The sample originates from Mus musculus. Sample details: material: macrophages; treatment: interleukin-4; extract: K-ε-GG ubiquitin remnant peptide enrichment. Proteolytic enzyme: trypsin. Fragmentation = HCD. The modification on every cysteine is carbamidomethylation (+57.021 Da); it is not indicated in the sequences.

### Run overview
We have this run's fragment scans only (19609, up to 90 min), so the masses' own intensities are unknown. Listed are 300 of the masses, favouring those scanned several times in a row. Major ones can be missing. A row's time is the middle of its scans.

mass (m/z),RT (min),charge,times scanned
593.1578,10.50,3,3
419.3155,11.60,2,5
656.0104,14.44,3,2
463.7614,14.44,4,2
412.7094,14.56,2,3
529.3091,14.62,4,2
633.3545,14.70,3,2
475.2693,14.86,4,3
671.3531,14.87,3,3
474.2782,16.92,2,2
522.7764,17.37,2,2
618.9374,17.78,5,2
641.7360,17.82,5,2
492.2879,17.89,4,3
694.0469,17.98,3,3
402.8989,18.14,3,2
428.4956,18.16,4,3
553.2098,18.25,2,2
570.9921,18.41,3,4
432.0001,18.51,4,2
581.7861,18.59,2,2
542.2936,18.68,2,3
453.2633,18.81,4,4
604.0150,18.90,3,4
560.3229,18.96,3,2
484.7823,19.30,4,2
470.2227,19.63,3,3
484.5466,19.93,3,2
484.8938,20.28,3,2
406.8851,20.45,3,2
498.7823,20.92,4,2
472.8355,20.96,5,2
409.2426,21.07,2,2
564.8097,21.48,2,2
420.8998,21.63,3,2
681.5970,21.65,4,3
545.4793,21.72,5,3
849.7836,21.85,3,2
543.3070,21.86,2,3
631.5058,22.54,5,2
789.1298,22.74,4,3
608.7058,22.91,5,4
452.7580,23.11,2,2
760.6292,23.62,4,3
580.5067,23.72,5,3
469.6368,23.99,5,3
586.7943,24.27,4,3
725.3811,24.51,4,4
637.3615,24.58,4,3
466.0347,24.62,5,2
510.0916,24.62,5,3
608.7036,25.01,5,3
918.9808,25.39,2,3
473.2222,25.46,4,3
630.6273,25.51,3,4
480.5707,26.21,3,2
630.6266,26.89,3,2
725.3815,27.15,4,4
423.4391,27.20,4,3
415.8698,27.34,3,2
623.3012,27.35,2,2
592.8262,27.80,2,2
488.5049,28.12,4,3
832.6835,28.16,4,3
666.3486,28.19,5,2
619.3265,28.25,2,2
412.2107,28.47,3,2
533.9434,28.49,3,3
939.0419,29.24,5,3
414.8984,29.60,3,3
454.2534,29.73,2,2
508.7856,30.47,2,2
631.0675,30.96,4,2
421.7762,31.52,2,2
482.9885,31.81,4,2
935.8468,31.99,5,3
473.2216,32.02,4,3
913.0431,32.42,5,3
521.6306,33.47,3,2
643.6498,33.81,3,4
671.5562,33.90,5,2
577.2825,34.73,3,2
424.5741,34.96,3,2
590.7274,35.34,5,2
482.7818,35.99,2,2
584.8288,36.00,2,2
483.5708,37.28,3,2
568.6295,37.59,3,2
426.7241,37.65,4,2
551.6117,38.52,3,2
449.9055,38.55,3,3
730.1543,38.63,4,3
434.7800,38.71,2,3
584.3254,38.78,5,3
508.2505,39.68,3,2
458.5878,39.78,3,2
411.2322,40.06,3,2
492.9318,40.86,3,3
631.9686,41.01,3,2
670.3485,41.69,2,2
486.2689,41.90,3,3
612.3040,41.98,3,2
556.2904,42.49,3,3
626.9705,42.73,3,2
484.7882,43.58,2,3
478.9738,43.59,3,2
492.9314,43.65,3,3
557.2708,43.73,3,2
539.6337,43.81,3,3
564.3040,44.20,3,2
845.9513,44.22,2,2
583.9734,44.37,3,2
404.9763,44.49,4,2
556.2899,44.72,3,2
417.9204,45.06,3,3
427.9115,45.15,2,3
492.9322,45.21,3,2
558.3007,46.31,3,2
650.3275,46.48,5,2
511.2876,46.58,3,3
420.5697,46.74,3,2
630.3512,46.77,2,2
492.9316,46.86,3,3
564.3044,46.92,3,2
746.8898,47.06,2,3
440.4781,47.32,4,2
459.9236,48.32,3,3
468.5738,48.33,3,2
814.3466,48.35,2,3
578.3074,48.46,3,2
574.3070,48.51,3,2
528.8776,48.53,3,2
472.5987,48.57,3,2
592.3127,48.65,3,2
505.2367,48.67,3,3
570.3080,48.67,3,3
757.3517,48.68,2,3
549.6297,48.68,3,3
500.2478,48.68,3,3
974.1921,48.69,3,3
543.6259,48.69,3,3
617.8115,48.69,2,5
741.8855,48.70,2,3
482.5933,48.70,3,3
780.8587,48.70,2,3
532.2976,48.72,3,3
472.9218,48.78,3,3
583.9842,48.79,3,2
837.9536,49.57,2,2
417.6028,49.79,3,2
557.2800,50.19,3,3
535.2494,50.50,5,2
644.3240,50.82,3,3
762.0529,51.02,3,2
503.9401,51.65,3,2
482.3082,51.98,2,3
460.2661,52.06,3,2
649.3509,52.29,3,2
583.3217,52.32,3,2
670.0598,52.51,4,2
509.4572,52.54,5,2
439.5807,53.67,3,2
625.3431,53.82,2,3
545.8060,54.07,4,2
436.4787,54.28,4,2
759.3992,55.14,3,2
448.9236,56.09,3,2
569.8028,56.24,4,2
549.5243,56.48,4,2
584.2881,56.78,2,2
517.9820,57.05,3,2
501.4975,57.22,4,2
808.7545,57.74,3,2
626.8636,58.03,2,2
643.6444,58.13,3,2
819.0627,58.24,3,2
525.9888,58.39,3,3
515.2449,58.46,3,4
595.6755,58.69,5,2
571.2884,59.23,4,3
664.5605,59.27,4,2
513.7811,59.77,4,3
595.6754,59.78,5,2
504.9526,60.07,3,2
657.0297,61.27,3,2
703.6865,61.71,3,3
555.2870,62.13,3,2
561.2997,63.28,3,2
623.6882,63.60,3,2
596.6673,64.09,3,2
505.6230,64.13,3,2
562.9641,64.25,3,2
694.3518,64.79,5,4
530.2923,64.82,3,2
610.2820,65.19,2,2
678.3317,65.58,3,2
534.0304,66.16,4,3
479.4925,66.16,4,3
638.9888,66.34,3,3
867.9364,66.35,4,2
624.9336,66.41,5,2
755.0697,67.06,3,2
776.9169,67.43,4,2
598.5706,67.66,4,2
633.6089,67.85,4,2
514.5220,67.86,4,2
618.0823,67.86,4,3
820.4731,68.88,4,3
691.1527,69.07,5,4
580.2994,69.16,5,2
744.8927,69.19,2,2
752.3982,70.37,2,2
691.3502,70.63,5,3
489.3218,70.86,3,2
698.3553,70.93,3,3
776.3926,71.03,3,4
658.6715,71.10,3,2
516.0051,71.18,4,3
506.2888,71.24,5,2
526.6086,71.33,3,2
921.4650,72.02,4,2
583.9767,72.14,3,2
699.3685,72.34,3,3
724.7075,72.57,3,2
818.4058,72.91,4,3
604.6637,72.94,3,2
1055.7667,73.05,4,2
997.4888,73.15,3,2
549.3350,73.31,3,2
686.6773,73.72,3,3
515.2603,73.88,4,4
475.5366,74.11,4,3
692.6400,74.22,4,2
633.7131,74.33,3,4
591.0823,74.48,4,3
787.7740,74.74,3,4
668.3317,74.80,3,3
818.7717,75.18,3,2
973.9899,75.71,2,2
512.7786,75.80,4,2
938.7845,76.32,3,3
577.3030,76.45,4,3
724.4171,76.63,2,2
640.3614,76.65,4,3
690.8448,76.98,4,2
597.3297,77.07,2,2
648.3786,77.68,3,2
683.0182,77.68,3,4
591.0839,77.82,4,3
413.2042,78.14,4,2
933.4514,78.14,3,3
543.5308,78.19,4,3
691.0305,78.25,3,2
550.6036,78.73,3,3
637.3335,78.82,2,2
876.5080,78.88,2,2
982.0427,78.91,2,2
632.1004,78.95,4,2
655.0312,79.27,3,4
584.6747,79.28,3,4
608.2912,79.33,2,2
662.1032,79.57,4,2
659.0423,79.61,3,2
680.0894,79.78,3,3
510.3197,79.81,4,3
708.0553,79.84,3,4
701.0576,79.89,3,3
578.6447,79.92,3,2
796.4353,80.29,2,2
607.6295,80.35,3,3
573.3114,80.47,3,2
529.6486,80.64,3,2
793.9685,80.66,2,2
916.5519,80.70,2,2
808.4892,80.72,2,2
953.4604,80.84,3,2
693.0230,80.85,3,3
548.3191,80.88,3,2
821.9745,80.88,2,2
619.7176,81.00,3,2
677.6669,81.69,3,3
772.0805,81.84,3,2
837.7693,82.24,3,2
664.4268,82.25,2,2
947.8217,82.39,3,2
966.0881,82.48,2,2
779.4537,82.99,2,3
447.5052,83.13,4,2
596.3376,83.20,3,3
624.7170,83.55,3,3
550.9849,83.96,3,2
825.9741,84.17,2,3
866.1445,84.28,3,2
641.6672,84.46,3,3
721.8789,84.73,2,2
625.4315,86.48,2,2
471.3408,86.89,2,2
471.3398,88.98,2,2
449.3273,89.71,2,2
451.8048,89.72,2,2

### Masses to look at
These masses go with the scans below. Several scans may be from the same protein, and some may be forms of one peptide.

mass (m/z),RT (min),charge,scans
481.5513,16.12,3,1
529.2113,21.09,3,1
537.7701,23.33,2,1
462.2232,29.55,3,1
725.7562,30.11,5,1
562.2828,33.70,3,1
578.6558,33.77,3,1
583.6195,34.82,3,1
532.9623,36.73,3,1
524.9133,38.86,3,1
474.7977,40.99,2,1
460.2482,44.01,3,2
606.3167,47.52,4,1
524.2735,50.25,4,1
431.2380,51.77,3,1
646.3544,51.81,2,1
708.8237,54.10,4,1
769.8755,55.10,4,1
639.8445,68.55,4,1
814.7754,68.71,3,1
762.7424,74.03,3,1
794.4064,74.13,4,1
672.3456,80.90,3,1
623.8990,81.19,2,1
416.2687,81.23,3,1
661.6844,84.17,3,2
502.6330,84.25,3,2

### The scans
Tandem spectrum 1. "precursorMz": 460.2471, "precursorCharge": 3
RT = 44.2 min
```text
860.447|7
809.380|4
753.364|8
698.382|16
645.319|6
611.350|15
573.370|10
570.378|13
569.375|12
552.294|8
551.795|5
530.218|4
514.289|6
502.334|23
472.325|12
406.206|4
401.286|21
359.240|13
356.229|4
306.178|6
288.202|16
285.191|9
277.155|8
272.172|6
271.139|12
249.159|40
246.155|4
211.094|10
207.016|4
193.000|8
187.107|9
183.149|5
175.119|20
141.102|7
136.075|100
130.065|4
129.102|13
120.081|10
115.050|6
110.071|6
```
Annotated peaks: none made
Putative peptide: no reliable match

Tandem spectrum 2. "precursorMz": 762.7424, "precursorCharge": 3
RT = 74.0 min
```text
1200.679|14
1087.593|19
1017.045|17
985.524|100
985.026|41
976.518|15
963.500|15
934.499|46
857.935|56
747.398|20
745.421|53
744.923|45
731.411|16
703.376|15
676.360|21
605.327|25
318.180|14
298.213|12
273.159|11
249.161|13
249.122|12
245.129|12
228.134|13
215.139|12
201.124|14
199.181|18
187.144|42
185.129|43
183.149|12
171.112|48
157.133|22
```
Annotated peaks: {"605.327": "y(6)", "676.360": "y(7) +A", "747.398": "y(8) +A", "1087.593": "y(11) +IQV", "1200.679": "y(12) +L", "934.499": "y(19)++", "985.026": "y(20)++ +T", "171.112": "b(2) +VA", "318.180": "b(3) +F", "976.518": "y(20)-NH3++"}
Putative peptide: VAFTGSTEVGHLIQVAAGSSNLK
ID confidence: probable, 90%

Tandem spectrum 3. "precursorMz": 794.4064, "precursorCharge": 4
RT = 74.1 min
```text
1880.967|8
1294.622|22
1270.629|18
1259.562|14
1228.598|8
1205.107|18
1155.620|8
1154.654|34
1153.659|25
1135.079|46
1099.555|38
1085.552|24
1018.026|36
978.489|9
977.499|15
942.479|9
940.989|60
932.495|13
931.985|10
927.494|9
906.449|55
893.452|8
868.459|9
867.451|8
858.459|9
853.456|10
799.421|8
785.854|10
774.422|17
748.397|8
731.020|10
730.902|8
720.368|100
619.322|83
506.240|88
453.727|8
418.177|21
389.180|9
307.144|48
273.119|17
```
Annotated peaks: {"307.144": "y(2) +CK", "506.240": "y(4) +AQ", "619.322": "y(5) +I", "720.368": "y(6) +T", "906.449": "y(7) +W", "453.727": "y(7)++", "977.499": "y(8) +A", "1294.622": "y(11) +PGY", "273.119": "b(3) +ASN", "730.902": "b(14)++", "774.422": "b(15)++ +S", "867.451": "b(16)++ +W", "1880.967": "b(17) +F", "940.989": "b(17)++", "1018.026": "b(19)++ +PG", "1099.555": "b(20)++ +Y", "1135.079": "b(21)++ +A", "418.177": "y(3)-NH3", "858.459": "b(16)-H2O++", "931.985": "b(17)-H2O++", "389.180": "PGYA internal", "932.495": "b(17)-H2O++ isotope"}
Putative peptide: ASNLNLIGRPSTVHSWFPGYAWTIAQCK
ID confidence: probable, 90%

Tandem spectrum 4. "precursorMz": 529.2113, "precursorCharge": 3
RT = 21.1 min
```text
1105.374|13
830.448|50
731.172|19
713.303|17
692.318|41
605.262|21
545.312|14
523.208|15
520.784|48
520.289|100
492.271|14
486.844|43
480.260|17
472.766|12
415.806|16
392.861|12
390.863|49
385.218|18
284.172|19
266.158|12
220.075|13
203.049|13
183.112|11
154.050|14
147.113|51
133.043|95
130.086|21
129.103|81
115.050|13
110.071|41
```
Annotated peaks: {"147.113": "y(1) +K", "284.172": "y(2) +H", "385.218": "y(3) +T", "692.318": "y(5) +CF", "605.262": "y(8)++ +CDK(gg)", "713.303": "y(10)++ +SE", "129.103": "y(1)-H2O", "130.086": "y(1)-NH3", "133.043": "a(1)", "220.075": "a(2)", "523.208": "precursor-H2O+++", "110.071": "imm H"}
Putative peptide: CSECDK(gg)CFTHK
ID confidence: confident, 99%

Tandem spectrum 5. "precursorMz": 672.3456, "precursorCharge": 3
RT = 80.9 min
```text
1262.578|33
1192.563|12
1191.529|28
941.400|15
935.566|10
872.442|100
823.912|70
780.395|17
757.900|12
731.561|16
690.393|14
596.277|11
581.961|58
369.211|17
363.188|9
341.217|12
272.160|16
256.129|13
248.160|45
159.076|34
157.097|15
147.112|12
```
Annotated peaks: {"147.112": "y(1) +K", "248.160": "y(2) +T", "363.188": "y(3) +D", "941.400": "y(7)", "596.277": "y(9)++ +HI", "1262.578": "y(10) +A", "780.395": "y(13)++ +ALL", "823.912": "y(14)++ +S", "872.442": "y(15)++ +P", "581.961": "y(15)+++", "159.076": "b(2) +TG", "272.160": "b(3) +L", "369.211": "b(4) +P", "341.217": "a(4)", "256.129": "PSA internal"}
Putative peptide: TGLPSALLAHIW(diox)SLCDTK
ID confidence: probable, 85%

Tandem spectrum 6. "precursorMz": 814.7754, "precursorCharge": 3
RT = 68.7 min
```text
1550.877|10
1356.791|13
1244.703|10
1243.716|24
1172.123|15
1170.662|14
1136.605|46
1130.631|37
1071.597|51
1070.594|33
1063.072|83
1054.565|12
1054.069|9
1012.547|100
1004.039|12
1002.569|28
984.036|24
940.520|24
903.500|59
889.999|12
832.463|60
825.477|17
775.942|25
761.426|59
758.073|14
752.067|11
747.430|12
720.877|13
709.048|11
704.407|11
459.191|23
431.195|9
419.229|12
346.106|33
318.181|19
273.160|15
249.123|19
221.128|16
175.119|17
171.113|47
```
Against scan 2, this peptide measures about 156.10 Da heavier. Shared peaks include scan 2's b(2) and b(3). Shifted by that mass: scan 2's y(6) to 761.426 (y(7) here), y(7) to 832.463 (y(8) here), y(8) to 903.500 (y(9) here), y(11) to 1243.716 (y(12) here), y(12) to 1356.791 (y(13) here).
Annotated peaks: {"175.119": "y(1) +R", "704.407": "y(6)", "761.426": "y(7) +G", "832.463": "y(8) +A", "903.500": "y(9) +A", "1002.569": "y(10) +V", "1130.631": "y(11) +Q", "1243.716": "y(12) +I", "1356.791": "y(13) +L", "747.430": "y(14)++ +H", "1550.877": "y(15) +G", "775.942": "y(15)++", "825.477": "y(16)++ +V", "889.999": "y(17)++ +E", "940.520": "y(18)++ +T", "984.036": "y(19)++ +S", "1012.547": "y(20)++ +G", "1063.072": "y(21)++ +T", "709.048": "y(21)+++", "1136.605": "y(22)++ +F", "758.073": "y(22)+++", "1172.123": "y(23)++ +A", "171.113": "b(2) +VA", "318.181": "b(3) +F", "419.229": "b(4) +T", "720.877": "b(14)++", "1004.039": "y(20)-NH3++", "1054.069": "y(21)-H2O++", "1054.565": "y(21)-NH3++", "221.128": "FT-CO internal", "249.123": "FT internal"}
Putative peptide: VAFTGSTEVGHLIQVAAGSSNLKR
ID confidence: confident, 99%

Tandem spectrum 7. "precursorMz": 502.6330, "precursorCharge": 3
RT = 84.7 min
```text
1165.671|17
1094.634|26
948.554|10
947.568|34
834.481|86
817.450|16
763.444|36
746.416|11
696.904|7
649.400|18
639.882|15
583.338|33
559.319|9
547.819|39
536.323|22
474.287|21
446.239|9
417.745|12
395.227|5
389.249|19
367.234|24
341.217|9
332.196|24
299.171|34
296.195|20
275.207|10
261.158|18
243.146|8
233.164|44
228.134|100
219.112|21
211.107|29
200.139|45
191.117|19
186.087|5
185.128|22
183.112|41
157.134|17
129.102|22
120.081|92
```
Annotated peaks: {"261.158": "y(1) +K(gg)", "947.568": "y(8)", "474.287": "y(8)++", "1094.634": "y(9) +F", "547.819": "y(9)++", "1165.671": "y(10) +A", "583.338": "y(10)++", "639.882": "y(11)++ +I", "696.904": "y(13)++ +GG", "228.134": "b(3) +LGG", "341.217": "b(4) +I", "559.319": "b(6) +AF", "243.146": "y(1)-H2O", "200.139": "a(3)", "157.134": "IA-CO internal", "185.128": "IA internal", "191.117": "AF-CO internal", "219.112": "AF internal", "299.171": "GGIA internal", "332.196": "IAF internal", "120.081": "imm F"}
Putative peptide: LGGIAFVAIKGAFK(gg)
ID confidence: possible, 60%

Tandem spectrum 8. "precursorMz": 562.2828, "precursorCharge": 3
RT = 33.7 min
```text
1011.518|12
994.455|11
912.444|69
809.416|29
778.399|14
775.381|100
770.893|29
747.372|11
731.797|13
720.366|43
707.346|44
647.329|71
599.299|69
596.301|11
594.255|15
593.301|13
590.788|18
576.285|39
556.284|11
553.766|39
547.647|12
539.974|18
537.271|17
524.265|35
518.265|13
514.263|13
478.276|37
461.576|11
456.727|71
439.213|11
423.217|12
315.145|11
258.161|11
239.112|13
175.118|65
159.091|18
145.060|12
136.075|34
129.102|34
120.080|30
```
Annotated peaks: {"175.118": "y(1) +R", "576.285": "y(4) +CLQ", "647.329": "y(5) +A", "775.381": "y(6) +Q", "912.444": "y(7) +H", "456.727": "y(7)++", "1011.518": "y(8) +V", "599.299": "y(9)++ +W", "720.366": "y(10)++ +K(gg)", "770.893": "y(11)++ +T", "514.263": "y(11)+++", "145.060": "b(2) +GS", "590.788": "y(9)-NH3++", "556.284": "precursor-H2O+++", "159.091": "imm W"}
Putative peptide: GSTK(gg)WVHQACLQR
ID confidence: confident, 99%

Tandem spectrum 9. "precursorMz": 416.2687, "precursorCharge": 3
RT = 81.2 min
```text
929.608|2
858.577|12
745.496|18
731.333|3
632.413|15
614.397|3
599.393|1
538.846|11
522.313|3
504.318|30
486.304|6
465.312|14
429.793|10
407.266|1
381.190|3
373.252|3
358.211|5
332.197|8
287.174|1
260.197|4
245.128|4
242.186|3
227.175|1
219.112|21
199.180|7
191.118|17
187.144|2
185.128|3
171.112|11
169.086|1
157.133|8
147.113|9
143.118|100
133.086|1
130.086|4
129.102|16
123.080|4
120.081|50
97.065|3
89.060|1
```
Annotated peaks: {"147.113": "y(1) +K", "260.197": "y(2) +L", "407.266": "y(3) +F", "504.318": "y(4) +P", "632.413": "y(5) +K", "745.496": "y(6) +I", "373.252": "y(6)++", "858.577": "y(7) +I", "429.793": "y(7)++", "465.312": "y(8)++ +A", "538.846": "y(9)++ +F", "171.112": "b(2) +GI", "129.102": "y(1)-H2O", "130.086": "y(1)-NH3", "242.186": "y(2)-H2O", "486.304": "y(4)-H2O", "143.118": "a(2)", "157.133": "AI-CO internal", "185.128": "AI internal", "191.118": "FA-CO internal", "199.180": "II-CO internal", "219.112": "FA internal", "227.175": "II internal", "245.128": "PF internal", "332.197": "IFA internal", "358.211": "PFL internal", "120.081": "imm F"}
Putative peptide: GIFAIIKPFLK
ID confidence: confident, 99%

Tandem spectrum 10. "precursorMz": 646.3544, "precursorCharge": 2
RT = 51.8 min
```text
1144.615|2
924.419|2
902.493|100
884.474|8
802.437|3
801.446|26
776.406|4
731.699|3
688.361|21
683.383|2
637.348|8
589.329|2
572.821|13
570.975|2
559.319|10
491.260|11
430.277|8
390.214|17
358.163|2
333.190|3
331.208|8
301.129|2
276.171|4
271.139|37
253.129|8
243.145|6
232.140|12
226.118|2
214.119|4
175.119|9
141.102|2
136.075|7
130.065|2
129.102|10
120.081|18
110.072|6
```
Annotated peaks: {"175.119": "y(1) +R", "232.140": "y(2) +G", "331.208": "y(3) +V", "430.277": "y(4) +V", "559.319": "y(5) +E", "688.361": "y(6) +E", "801.446": "y(7) +I", "902.493": "y(8) +T", "572.821": "y(9)++ +K(gg)", "390.214": "b(2) +FK(gg)", "491.260": "b(3) +T", "884.474": "y(8)-H2O", "637.348": "precursor-H2O++", "358.163": "EEV internal", "120.081": "imm F"}
Putative peptide: FK(gg)TIEEVVGR
ID confidence: confident, 99%

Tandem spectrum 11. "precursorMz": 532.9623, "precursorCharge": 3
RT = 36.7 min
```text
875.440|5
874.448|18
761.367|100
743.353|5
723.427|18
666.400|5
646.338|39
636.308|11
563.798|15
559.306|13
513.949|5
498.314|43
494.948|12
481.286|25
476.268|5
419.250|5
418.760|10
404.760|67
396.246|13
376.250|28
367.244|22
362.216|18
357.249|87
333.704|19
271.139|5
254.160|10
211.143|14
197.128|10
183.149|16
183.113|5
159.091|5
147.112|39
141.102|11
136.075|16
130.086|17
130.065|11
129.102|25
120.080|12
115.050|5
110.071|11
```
Annotated peaks: {"147.112": "y(1) +K", "357.249": "y(3) +PL", "559.306": "y(5) +SD", "646.338": "y(6) +S", "761.367": "y(7) +D", "874.448": "y(8) +L", "254.160": "b(2) +RP", "367.244": "b(3) +I", "481.286": "b(4) +N", "723.427": "b(5) +K(gg)", "362.216": "b(5)++", "418.760": "b(6)++ +L", "476.268": "b(7)++ +D", "129.102": "y(1)-H2O", "130.086": "y(1)-NH3", "743.353": "y(7)-H2O", "183.149": "PI-CO internal", "211.143": "PI internal"}
Putative peptide: RPINK(gg)LDSSDPLK
ID confidence: confident, 99%

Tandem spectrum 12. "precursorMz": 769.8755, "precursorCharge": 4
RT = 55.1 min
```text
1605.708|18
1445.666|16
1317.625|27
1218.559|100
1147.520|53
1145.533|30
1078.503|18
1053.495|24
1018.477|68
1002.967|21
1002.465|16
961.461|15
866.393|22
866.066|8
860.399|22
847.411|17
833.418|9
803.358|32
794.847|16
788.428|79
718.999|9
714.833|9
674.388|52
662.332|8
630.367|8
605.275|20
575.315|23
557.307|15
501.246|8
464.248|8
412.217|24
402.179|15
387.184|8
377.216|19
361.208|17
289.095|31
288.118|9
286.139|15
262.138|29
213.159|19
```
Annotated peaks: {"262.138": "y(2) +DK", "361.208": "y(3) +V", "605.275": "y(5) +ED", "847.411": "y(6) +K(gg)", "961.461": "y(7) +N", "1018.477": "y(8) +G", "1147.520": "y(9) +E", "1218.559": "y(10) +A", "1317.625": "y(11) +V", "1605.708": "y(13) +CQ", "803.358": "y(13)++", "1002.465": "y(17)++", "377.216": "b(3) +KTF", "575.315": "b(5) +PT", "674.388": "b(6) +V", "788.428": "b(7) +N", "714.833": "y(12)-NH3++", "794.847": "y(13)-NH3++", "557.307": "b(5)-H2O", "213.159": "VI internal", "286.139": "PST internal", "288.118": "TGE internal", "289.095": "CQ internal", "387.184": "TGEV internal", "402.179": "ICQ internal", "412.217": "PTVN internal", "501.246": "VICQ internal", "1002.967": "y(17)++ isotope"}
Putative peptide: KTFPTVNPSTGEVICQVAEGNK(gg)EDVDK
ID confidence: confident, 99%

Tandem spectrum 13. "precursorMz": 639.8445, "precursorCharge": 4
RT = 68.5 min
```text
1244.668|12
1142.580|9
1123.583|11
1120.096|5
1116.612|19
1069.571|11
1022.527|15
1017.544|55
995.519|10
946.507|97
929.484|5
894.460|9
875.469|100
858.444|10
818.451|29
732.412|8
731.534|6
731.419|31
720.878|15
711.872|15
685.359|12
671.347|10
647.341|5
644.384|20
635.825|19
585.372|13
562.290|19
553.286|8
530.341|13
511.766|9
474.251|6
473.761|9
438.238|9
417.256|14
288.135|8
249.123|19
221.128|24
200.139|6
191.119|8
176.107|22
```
Against scan 6, this peptide measures about 114.04 Da heavier. The peaks in common include that scan's b(14)++. Moved by the same mass: scan 6's y(6) to 818.451, y(7) to 875.469, y(8) to 946.507, y(9) to 1017.544, y(10) to 1116.612.
Annotated peaks: {"417.256": "y(2) +K(gg)R", "530.341": "y(3) +L", "644.384": "y(4) +N", "731.419": "y(5) +S", "818.451": "y(6) +S", "875.469": "y(7) +G", "438.238": "y(7)++", "946.507": "y(8) +A", "473.761": "y(8)++", "1017.544": "y(9) +A", "1116.612": "y(10) +V", "1244.668": "y(11) +Q", "1069.571": "y(20)++", "1120.096": "y(21)++ +T", "720.878": "b(14)++", "858.444": "y(7)-NH3", "929.484": "y(8)-NH3", "711.872": "b(14)-H2O++", "221.128": "FT-CO internal", "249.123": "FT internal"}
Putative peptide: VAFTGSTEVGHLIQVAAGSSNLK(gg)R
ID confidence: confident, 99%

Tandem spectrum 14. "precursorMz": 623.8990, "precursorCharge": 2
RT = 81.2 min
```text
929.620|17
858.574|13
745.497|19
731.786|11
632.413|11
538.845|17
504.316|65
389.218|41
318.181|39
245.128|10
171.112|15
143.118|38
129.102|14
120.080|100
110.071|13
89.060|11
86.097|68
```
Same neutral mass as scan 9, in a different charge state and at about the same time. The peaks in common include that scan's b(2), y(4), y(5), y(6), y(7) and y(9)++.
Annotated peaks: {"504.316": "y(4)", "632.413": "y(5) +K", "745.497": "y(6) +I", "858.574": "y(7) +I", "929.620": "y(8) +A", "538.845": "y(9)++ +F", "171.112": "b(2) +GI", "318.181": "b(3) +F", "389.218": "b(4) +A", "129.102": "y(1)-H2O", "143.118": "a(2)", "245.128": "PF internal", "86.097": "imm L/I", "120.080": "imm F"}
Putative peptide: GIFAIIKPFLK
ID confidence: confident, 99%

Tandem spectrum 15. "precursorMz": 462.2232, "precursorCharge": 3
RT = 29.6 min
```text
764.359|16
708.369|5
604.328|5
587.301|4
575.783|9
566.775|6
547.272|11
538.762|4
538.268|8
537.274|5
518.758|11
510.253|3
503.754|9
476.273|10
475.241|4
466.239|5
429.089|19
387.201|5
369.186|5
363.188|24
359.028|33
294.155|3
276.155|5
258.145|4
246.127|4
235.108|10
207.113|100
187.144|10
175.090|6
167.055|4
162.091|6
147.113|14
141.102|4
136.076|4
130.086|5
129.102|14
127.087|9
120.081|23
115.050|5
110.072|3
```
Annotated peaks: {"147.113": "y(1) +K", "276.155": "y(2) +E", "363.188": "y(3) +S", "476.273": "y(4) +L", "604.328": "y(5) +Q", "764.359": "y(6) +C", "503.754": "y(7)++ +K(gg)", "547.272": "y(8)++ +S", "575.783": "y(9)++ +G", "235.108": "b(2) +SF", "129.102": "y(1)-H2O", "130.086": "y(1)-NH3", "258.145": "y(2)-H2O", "587.301": "y(5)-NH3", "294.155": "y(5)-NH3++", "538.268": "y(8)-H2O++", "538.762": "y(8)-NH3++", "566.775": "y(9)-H2O++", "207.113": "a(2)", "369.186": "GSK(gg)-H2O internal", "387.201": "GSK(gg) internal", "120.081": "imm F"}
Putative peptide: SFGSK(gg)CQLSEK
ID confidence: confident, 99%

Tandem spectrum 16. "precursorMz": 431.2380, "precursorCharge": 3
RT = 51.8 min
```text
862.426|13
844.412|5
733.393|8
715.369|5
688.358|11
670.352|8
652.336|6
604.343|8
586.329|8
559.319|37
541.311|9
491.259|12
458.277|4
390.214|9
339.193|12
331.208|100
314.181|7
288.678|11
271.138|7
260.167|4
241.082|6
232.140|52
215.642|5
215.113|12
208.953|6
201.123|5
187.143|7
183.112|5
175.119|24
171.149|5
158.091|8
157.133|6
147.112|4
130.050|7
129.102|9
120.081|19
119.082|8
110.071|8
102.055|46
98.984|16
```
Same neutral mass as scan 10, at another charge and at about the same time. The peaks in common include scan 10's b(2), b(3), y(1), y(2), y(3), y(5) and y(6).
Annotated peaks: {"175.119": "y(1) +R", "232.140": "y(2) +G", "331.208": "y(3) +V", "215.642": "y(4)++ +V", "559.319": "y(5) +E", "688.358": "y(6) +E", "390.214": "b(2) +FK(gg)", "491.259": "b(3) +T", "604.343": "b(4) +I", "862.426": "b(6) +EE", "158.091": "y(1)-NH3", "215.113": "y(2)-NH3", "314.181": "y(3)-NH3", "541.311": "y(5)-H2O", "670.352": "y(6)-H2O", "586.329": "b(4)-H2O", "715.369": "b(5)-H2O", "844.412": "b(6)-H2O", "102.055": "imm E", "120.081": "imm F"}
Putative peptide: FK(gg)TIEEVVGR
ID confidence: confident, 99%

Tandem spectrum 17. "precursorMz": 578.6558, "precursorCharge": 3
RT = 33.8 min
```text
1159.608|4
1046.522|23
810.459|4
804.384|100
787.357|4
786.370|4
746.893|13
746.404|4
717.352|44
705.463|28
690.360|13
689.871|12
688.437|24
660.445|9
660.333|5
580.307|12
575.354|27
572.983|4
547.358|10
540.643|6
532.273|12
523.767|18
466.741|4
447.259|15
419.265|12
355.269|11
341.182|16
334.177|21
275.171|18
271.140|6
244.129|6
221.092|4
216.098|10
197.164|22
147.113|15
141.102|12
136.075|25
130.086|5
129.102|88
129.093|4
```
Annotated peaks: {"147.113": "y(1) +K", "275.171": "y(3) +GA", "532.273": "y(5) +QE", "660.333": "y(6) +Q", "717.352": "y(7) +G", "804.384": "y(8) +S", "1046.522": "y(9) +K(gg)", "523.767": "y(9)++", "1159.608": "y(10) +I", "580.307": "y(10)++", "746.893": "y(13)++ +LGY", "355.269": "b(3) +KIL", "575.354": "b(5) +GY", "688.437": "b(6) +I", "129.102": "y(1)-H2O", "130.086": "y(1)-NH3", "786.370": "y(8)-H2O", "787.357": "y(8)-NH3", "547.358": "a(5)", "660.445": "a(6)", "572.983": "precursor-NH3+++", "221.092": "GY internal", "334.177": "LGY internal", "447.259": "ILGY internal", "136.075": "imm Y"}
Putative peptide: KILGYIK(gg)SGQQEGAK
ID confidence: confident, 99%

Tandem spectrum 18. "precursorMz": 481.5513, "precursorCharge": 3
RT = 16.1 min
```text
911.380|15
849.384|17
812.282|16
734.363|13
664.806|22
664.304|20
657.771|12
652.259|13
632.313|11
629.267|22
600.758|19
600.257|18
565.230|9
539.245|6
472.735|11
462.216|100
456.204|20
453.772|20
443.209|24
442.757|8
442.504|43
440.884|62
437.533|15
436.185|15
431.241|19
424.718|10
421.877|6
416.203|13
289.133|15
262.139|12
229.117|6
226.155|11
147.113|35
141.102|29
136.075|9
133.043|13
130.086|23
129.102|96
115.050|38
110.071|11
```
Annotated peaks: {"147.113": "y(1) +K", "436.185": "y(3) +CE", "565.230": "y(4) +E", "652.259": "y(5) +S", "812.282": "y(6) +C", "657.771": "y(9)++ +PYK(gg)", "226.155": "b(2) +KP", "129.102": "y(1)-H2O", "130.086": "y(1)-NH3", "133.043": "imm C(cam)", "136.075": "imm Y"}
Putative peptide: KPYK(gg)CSECEK
ID confidence: probable, 90%
Other candidates: K(gg)PYKCSECEK (unlikely, 10%)
The doubt is over which residue is modified.

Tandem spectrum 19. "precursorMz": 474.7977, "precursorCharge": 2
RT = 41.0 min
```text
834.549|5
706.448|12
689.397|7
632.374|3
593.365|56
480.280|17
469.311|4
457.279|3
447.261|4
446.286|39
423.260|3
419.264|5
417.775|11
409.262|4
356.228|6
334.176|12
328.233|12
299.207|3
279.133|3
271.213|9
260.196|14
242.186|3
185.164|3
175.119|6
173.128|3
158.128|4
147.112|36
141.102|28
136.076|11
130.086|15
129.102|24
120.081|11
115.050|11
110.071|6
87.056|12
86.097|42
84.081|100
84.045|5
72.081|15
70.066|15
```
Annotated peaks: {"147.112": "y(1) +K", "260.196": "y(2) +I", "423.260": "y(3) +Y", "480.280": "y(4) +G", "593.365": "y(5) +L", "706.448": "y(6) +I", "356.228": "b(2) +K(gg)I", "469.311": "b(3) +L", "689.397": "b(5) +GY", "129.102": "y(1)-H2O", "130.086": "y(1)-NH3", "242.186": "y(2)-H2O", "328.233": "a(2)", "334.176": "LGY internal", "447.261": "ILGY internal", "84.081": "imm K-NH3", "86.097": "imm L/I", "136.076": "imm Y"}
Putative peptide: K(gg)ILGYIK
ID confidence: probable, 90%
Other candidates: K(gg)LLGYLK (unlikely, 10%)
These differ only by I and L, which have the same mass.

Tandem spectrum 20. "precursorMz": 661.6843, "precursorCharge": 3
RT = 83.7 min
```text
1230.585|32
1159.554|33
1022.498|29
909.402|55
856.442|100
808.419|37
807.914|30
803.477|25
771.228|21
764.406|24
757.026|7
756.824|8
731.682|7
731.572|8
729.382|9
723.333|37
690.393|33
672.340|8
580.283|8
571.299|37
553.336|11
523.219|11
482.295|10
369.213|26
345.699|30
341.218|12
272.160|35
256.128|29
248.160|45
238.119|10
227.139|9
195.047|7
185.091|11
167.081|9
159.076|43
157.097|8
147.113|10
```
Relative to scan 5, this peptide measures about 31.98 Da lighter. Shared peaks include that scan's b(2), b(3), b(4), y(1) and y(2). Moved by the same mass, divided by the ion's charge: that scan's y(7) to 909.402, y(9)++ to 580.283, y(10) to 1230.585, y(13)++ to 764.406, y(14)++ to 807.914.
Annotated peaks: {"147.113": "y(1) +K", "248.160": "y(2) +T", "523.219": "y(4) +CD", "723.333": "y(6) +SL", "909.402": "y(7) +W", "1022.498": "y(8) +I", "1159.554": "y(9) +H", "580.283": "y(9)++", "1230.585": "y(10) +A", "672.340": "y(11)++ +L", "764.406": "y(13)++ +AL", "807.914": "y(14)++ +S", "856.442": "y(15)++ +P", "571.299": "y(15)+++", "159.076": "b(2) +TG", "272.160": "b(3) +L", "369.213": "b(4) +P", "341.218": "a(4)", "157.097": "PS-CO internal", "167.081": "PS-H2O internal", "185.091": "PS internal", "238.119": "PSA-H2O internal", "256.128": "PSA internal", "482.295": "PSALL internal", "553.336": "PSALLA internal", "808.419": "y(14)++ isotope"}
Putative peptide: TGLPSALLAHIWSLCDTK
ID confidence: confident, 99%

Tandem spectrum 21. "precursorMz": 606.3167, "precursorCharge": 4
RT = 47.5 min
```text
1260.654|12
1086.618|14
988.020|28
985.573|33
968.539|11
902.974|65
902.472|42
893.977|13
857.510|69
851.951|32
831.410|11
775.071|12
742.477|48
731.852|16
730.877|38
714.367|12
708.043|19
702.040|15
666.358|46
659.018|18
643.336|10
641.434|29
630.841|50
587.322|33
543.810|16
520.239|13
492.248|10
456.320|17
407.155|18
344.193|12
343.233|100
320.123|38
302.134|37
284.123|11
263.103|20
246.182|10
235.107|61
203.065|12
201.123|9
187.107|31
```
Annotated peaks: {"246.182": "y(2) +VK", "343.233": "y(3) +P", "456.320": "y(4) +L", "641.434": "y(6) +GK", "742.477": "y(7) +T", "857.510": "y(8) +D", "985.573": "y(9) +Q", "1086.618": "y(10) +T", "543.810": "y(10)++", "587.322": "y(11)++ +S", "1260.654": "y(12) +S", "630.841": "y(12)++", "666.358": "y(13)++ +A", "730.877": "y(14)++ +E", "851.951": "y(15)++ +K(gg)", "902.472": "y(16)++ +T", "775.071": "y(21)+++", "187.107": "b(2) +VS", "302.134": "b(3) +D", "968.539": "y(9)-NH3", "893.977": "y(16)-NH3++", "284.123": "b(3)-H2O", "203.065": "SD internal", "235.107": "DF-CO internal", "263.103": "DF internal", "320.123": "DFG internal", "344.193": "TK(gg) internal", "407.155": "SDFG internal", "902.974": "y(16)++ isotope"}
Putative peptide: VSDFGLTK(gg)EASSTQDTGKLPVK
ID confidence: confident, 99%

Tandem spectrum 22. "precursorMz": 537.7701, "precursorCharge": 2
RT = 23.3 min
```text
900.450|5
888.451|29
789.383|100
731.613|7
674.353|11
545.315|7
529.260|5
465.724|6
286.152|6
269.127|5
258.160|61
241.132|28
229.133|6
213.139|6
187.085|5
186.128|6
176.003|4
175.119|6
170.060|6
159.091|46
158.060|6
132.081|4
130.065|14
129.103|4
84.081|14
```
Annotated peaks: {"175.119": "y(1) +R", "545.315": "y(3) +K(gg)Q", "674.353": "y(4) +E", "789.383": "y(5) +D", "888.451": "y(6) +V", "286.152": "b(2) +WV", "258.160": "a(2)", "529.260": "precursor-NH3++", "159.091": "imm W"}
Putative peptide: WVDEK(gg)QR
ID confidence: confident, 99%

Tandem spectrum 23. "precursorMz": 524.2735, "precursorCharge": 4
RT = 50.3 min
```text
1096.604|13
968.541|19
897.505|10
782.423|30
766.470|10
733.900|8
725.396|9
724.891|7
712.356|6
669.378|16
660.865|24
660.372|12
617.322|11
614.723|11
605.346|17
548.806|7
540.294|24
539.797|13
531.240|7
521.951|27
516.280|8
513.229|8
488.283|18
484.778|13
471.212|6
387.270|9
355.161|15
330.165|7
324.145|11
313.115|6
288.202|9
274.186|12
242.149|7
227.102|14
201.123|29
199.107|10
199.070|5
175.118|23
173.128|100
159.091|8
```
Annotated peaks: {"175.118": "y(1) +R", "274.186": "y(2) +V", "387.270": "y(3) +I", "766.470": "y(5) +K(gg)H", "897.505": "y(6) +M", "968.541": "y(7) +A", "484.778": "y(7)++", "1096.604": "y(8) +Q", "548.806": "y(8)++", "605.346": "y(9)++ +L", "669.378": "y(10)++ +Q", "733.900": "y(11)++ +E", "782.423": "y(12)++ +P", "521.951": "y(12)+++", "201.123": "b(2) +SL", "330.165": "b(3) +E", "531.240": "b(5) +SN", "540.294": "y(8)-NH3++", "660.865": "y(10)-NH3++", "724.891": "y(11)-H2O++", "513.229": "b(5)-H2O", "173.128": "a(2)", "199.107": "PE-CO internal", "227.102": "PE internal", "242.149": "QL internal", "355.161": "PEQ internal", "725.396": "y(11)-H2O++ isotope"}
Putative peptide: SLESNPEQLQAMK(gg)HIVR
ID confidence: confident, 99%

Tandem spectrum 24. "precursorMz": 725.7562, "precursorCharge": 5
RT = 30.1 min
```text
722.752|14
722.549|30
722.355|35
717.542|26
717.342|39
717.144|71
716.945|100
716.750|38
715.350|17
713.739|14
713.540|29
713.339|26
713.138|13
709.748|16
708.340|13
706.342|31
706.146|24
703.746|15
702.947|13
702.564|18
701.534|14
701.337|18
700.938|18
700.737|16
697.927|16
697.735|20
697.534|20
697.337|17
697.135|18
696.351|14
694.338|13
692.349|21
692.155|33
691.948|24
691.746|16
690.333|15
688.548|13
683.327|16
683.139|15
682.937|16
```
Annotated peaks: none made
Putative peptide: none found

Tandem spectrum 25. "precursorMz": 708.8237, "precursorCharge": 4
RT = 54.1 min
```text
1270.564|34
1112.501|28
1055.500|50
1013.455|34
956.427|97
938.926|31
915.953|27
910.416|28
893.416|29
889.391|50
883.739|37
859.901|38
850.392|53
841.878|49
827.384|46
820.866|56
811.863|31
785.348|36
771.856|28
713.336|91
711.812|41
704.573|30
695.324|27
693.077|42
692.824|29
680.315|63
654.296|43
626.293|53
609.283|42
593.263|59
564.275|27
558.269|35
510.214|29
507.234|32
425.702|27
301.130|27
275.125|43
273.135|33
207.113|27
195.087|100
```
Annotated peaks: none made
Putative peptide: no confident match

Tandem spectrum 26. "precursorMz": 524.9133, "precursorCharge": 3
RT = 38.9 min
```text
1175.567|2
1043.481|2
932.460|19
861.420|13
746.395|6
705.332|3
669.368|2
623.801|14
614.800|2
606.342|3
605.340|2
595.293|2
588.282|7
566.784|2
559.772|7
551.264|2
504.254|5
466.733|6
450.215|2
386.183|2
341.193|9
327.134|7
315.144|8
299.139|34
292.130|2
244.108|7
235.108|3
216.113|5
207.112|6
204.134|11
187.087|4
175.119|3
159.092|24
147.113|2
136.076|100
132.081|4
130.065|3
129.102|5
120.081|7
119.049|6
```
Annotated peaks: {"147.113": "y(1) +K", "204.134": "y(2) +G", "341.193": "y(3) +H", "504.254": "y(4) +Y", "746.395": "y(5) +K(gg)", "861.420": "y(6) +D", "932.460": "y(7) +A", "466.733": "y(7)++", "559.772": "y(8)++ +W", "1175.567": "y(9) +G", "588.282": "y(9)++", "623.801": "y(10)++ +A", "705.332": "y(11)++ +Y", "327.134": "b(2) +YY", "129.102": "y(1)-H2O", "551.264": "y(8)-NH3++", "614.800": "y(10)-H2O++", "299.139": "a(2)", "207.112": "YA-CO internal", "216.113": "GW-CO internal", "235.108": "YA internal", "244.108": "GW internal", "292.130": "YAG internal", "315.144": "AGW internal", "386.183": "AGWA internal", "136.076": "imm Y", "159.092": "imm W"}
Putative peptide: YYAGWADK(gg)YHGK
ID confidence: confident, 99%

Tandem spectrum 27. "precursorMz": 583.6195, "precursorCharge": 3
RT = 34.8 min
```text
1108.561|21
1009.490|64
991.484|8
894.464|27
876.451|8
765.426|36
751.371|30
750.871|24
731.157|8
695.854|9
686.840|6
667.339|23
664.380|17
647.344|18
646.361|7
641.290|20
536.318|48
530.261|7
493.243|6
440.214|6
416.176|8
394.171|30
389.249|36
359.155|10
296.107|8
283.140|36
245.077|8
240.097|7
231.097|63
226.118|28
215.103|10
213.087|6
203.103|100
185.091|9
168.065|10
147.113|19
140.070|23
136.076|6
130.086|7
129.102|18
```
Annotated peaks: {"147.113": "y(1) +K", "389.249": "y(2) +K(gg)", "536.318": "y(3) +F", "664.380": "y(4) +Q", "765.426": "y(5) +T", "894.464": "y(6) +E", "1009.490": "y(7) +D", "1108.561": "y(8) +V", "667.339": "y(10)++ +PQ", "695.854": "y(11)++ +G", "231.097": "b(2) +TE", "359.155": "b(3) +Q", "416.176": "b(4) +G", "641.290": "b(6) +PQ", "129.102": "y(1)-H2O", "130.086": "y(1)-NH3", "646.361": "y(4)-H2O", "647.344": "y(4)-NH3", "876.451": "y(6)-H2O", "991.484": "y(7)-H2O", "686.840": "y(11)-H2O++", "750.871": "y(12)-H2O++", "751.371": "y(12)-NH3++", "213.087": "b(2)-H2O", "203.103": "a(2)", "215.103": "VD internal", "226.118": "PQ internal", "245.077": "DE internal", "283.140": "QGP internal", "440.214": "PQVD internal"}
Putative peptide: TEQGPQVDETQFK(gg)K
ID confidence: confident, 99%

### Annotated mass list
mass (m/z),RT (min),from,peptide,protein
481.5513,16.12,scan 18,KPYK(gg)CSECEK (site uncertain),Zfp989
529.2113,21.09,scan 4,CSECDK(gg)CFTHK,Zfp989
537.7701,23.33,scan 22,WVDEK(gg)QR,Marchf5
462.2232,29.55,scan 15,SFGSK(gg)CQLSEK,Top2b
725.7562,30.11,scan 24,unknown,-
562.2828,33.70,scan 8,GSTK(gg)WVHQACLQR,Marchf5
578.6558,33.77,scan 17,KILGYIK(gg)SGQQEGAK,Aldh2
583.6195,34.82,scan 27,TEQGPQVDETQFK(gg)K,Aldh2
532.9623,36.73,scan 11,RPINK(gg)LDSSDPLK,Eps15
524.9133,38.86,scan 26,YYAGWADK(gg)YHGK,Aldh2
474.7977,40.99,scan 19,K(gg)ILGYIK,Aldh2 (or a close relative)
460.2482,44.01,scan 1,unknown,-
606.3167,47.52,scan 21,VSDFGLTK(gg)EASSTQDTGKLPVK,Csk
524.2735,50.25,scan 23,SLESNPEQLQAMK(gg)HIVR,Mov10
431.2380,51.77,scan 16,FK(gg)TIEEVVGR,Aldh2
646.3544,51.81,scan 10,FK(gg)TIEEVVGR,Aldh2
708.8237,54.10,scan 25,unknown,-
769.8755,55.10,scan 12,KTFPTVNPSTGEVICQVAEGNK(gg)EDVDK,Aldh2
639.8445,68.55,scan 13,VAFTGSTEVGHLIQVAAGSSNLK(gg)R,Aldh2
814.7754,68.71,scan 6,VAFTGSTEVGHLIQVAAGSSNLKR,Aldh2
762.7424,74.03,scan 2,VAFTGSTEVGHLIQVAAGSSNLK,Aldh2
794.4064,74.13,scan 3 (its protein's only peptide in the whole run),ASNLNLIGRPSTVHSWFPGYAWTIAQCK,Crbn (rests on one peptide)
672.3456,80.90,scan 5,TGLPSALLAHIW(diox)SLCDTK,Eps15
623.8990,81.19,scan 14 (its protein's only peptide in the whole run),GIFAIIKPFLK,Ttpal (rests on one peptide)
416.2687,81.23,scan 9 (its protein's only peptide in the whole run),GIFAIIKPFLK,Ttpal (rests on one peptide)
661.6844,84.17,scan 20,TGLPSALLAHIWSLCDTK,Eps15
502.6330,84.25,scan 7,LGGIAFVAIKGAFK(gg) (uncertain),"Marchf5, if the peptide is right"

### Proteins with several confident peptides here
- Scans 2, 6, 10, 12, 13, 16, 17, 19, 26 and 27: 8 peptides of Aldehyde dehydrogenase, mitochondrial (Aldh2, P47738). These scans cover residues 54-80, 150-161, 260-283, 358-385 and 429-438 of its 519 residues. 1 of the peptides could also come from a close relative.
- Scans 4 and 18: 2 peptides of Zinc finger protein 989 (Zfp989, H3BLB0). These scans cover residues 326-336 and 490-499 of its 661 residues.
- Scans 5, 11 and 20: 2 peptides of Epidermal growth factor receptor substrate 15 (Eps15, P42567). These scans cover residues 255-272 and 791-803 of its 897 residues.
- Scans 8 and 22: 2 peptides of E3 ubiquitin-protein ligase MARCHF5 (Marchf5, Q3KNM2). These scans cover residues 37-56 of its 278 residues. Scan 7 may belong here too.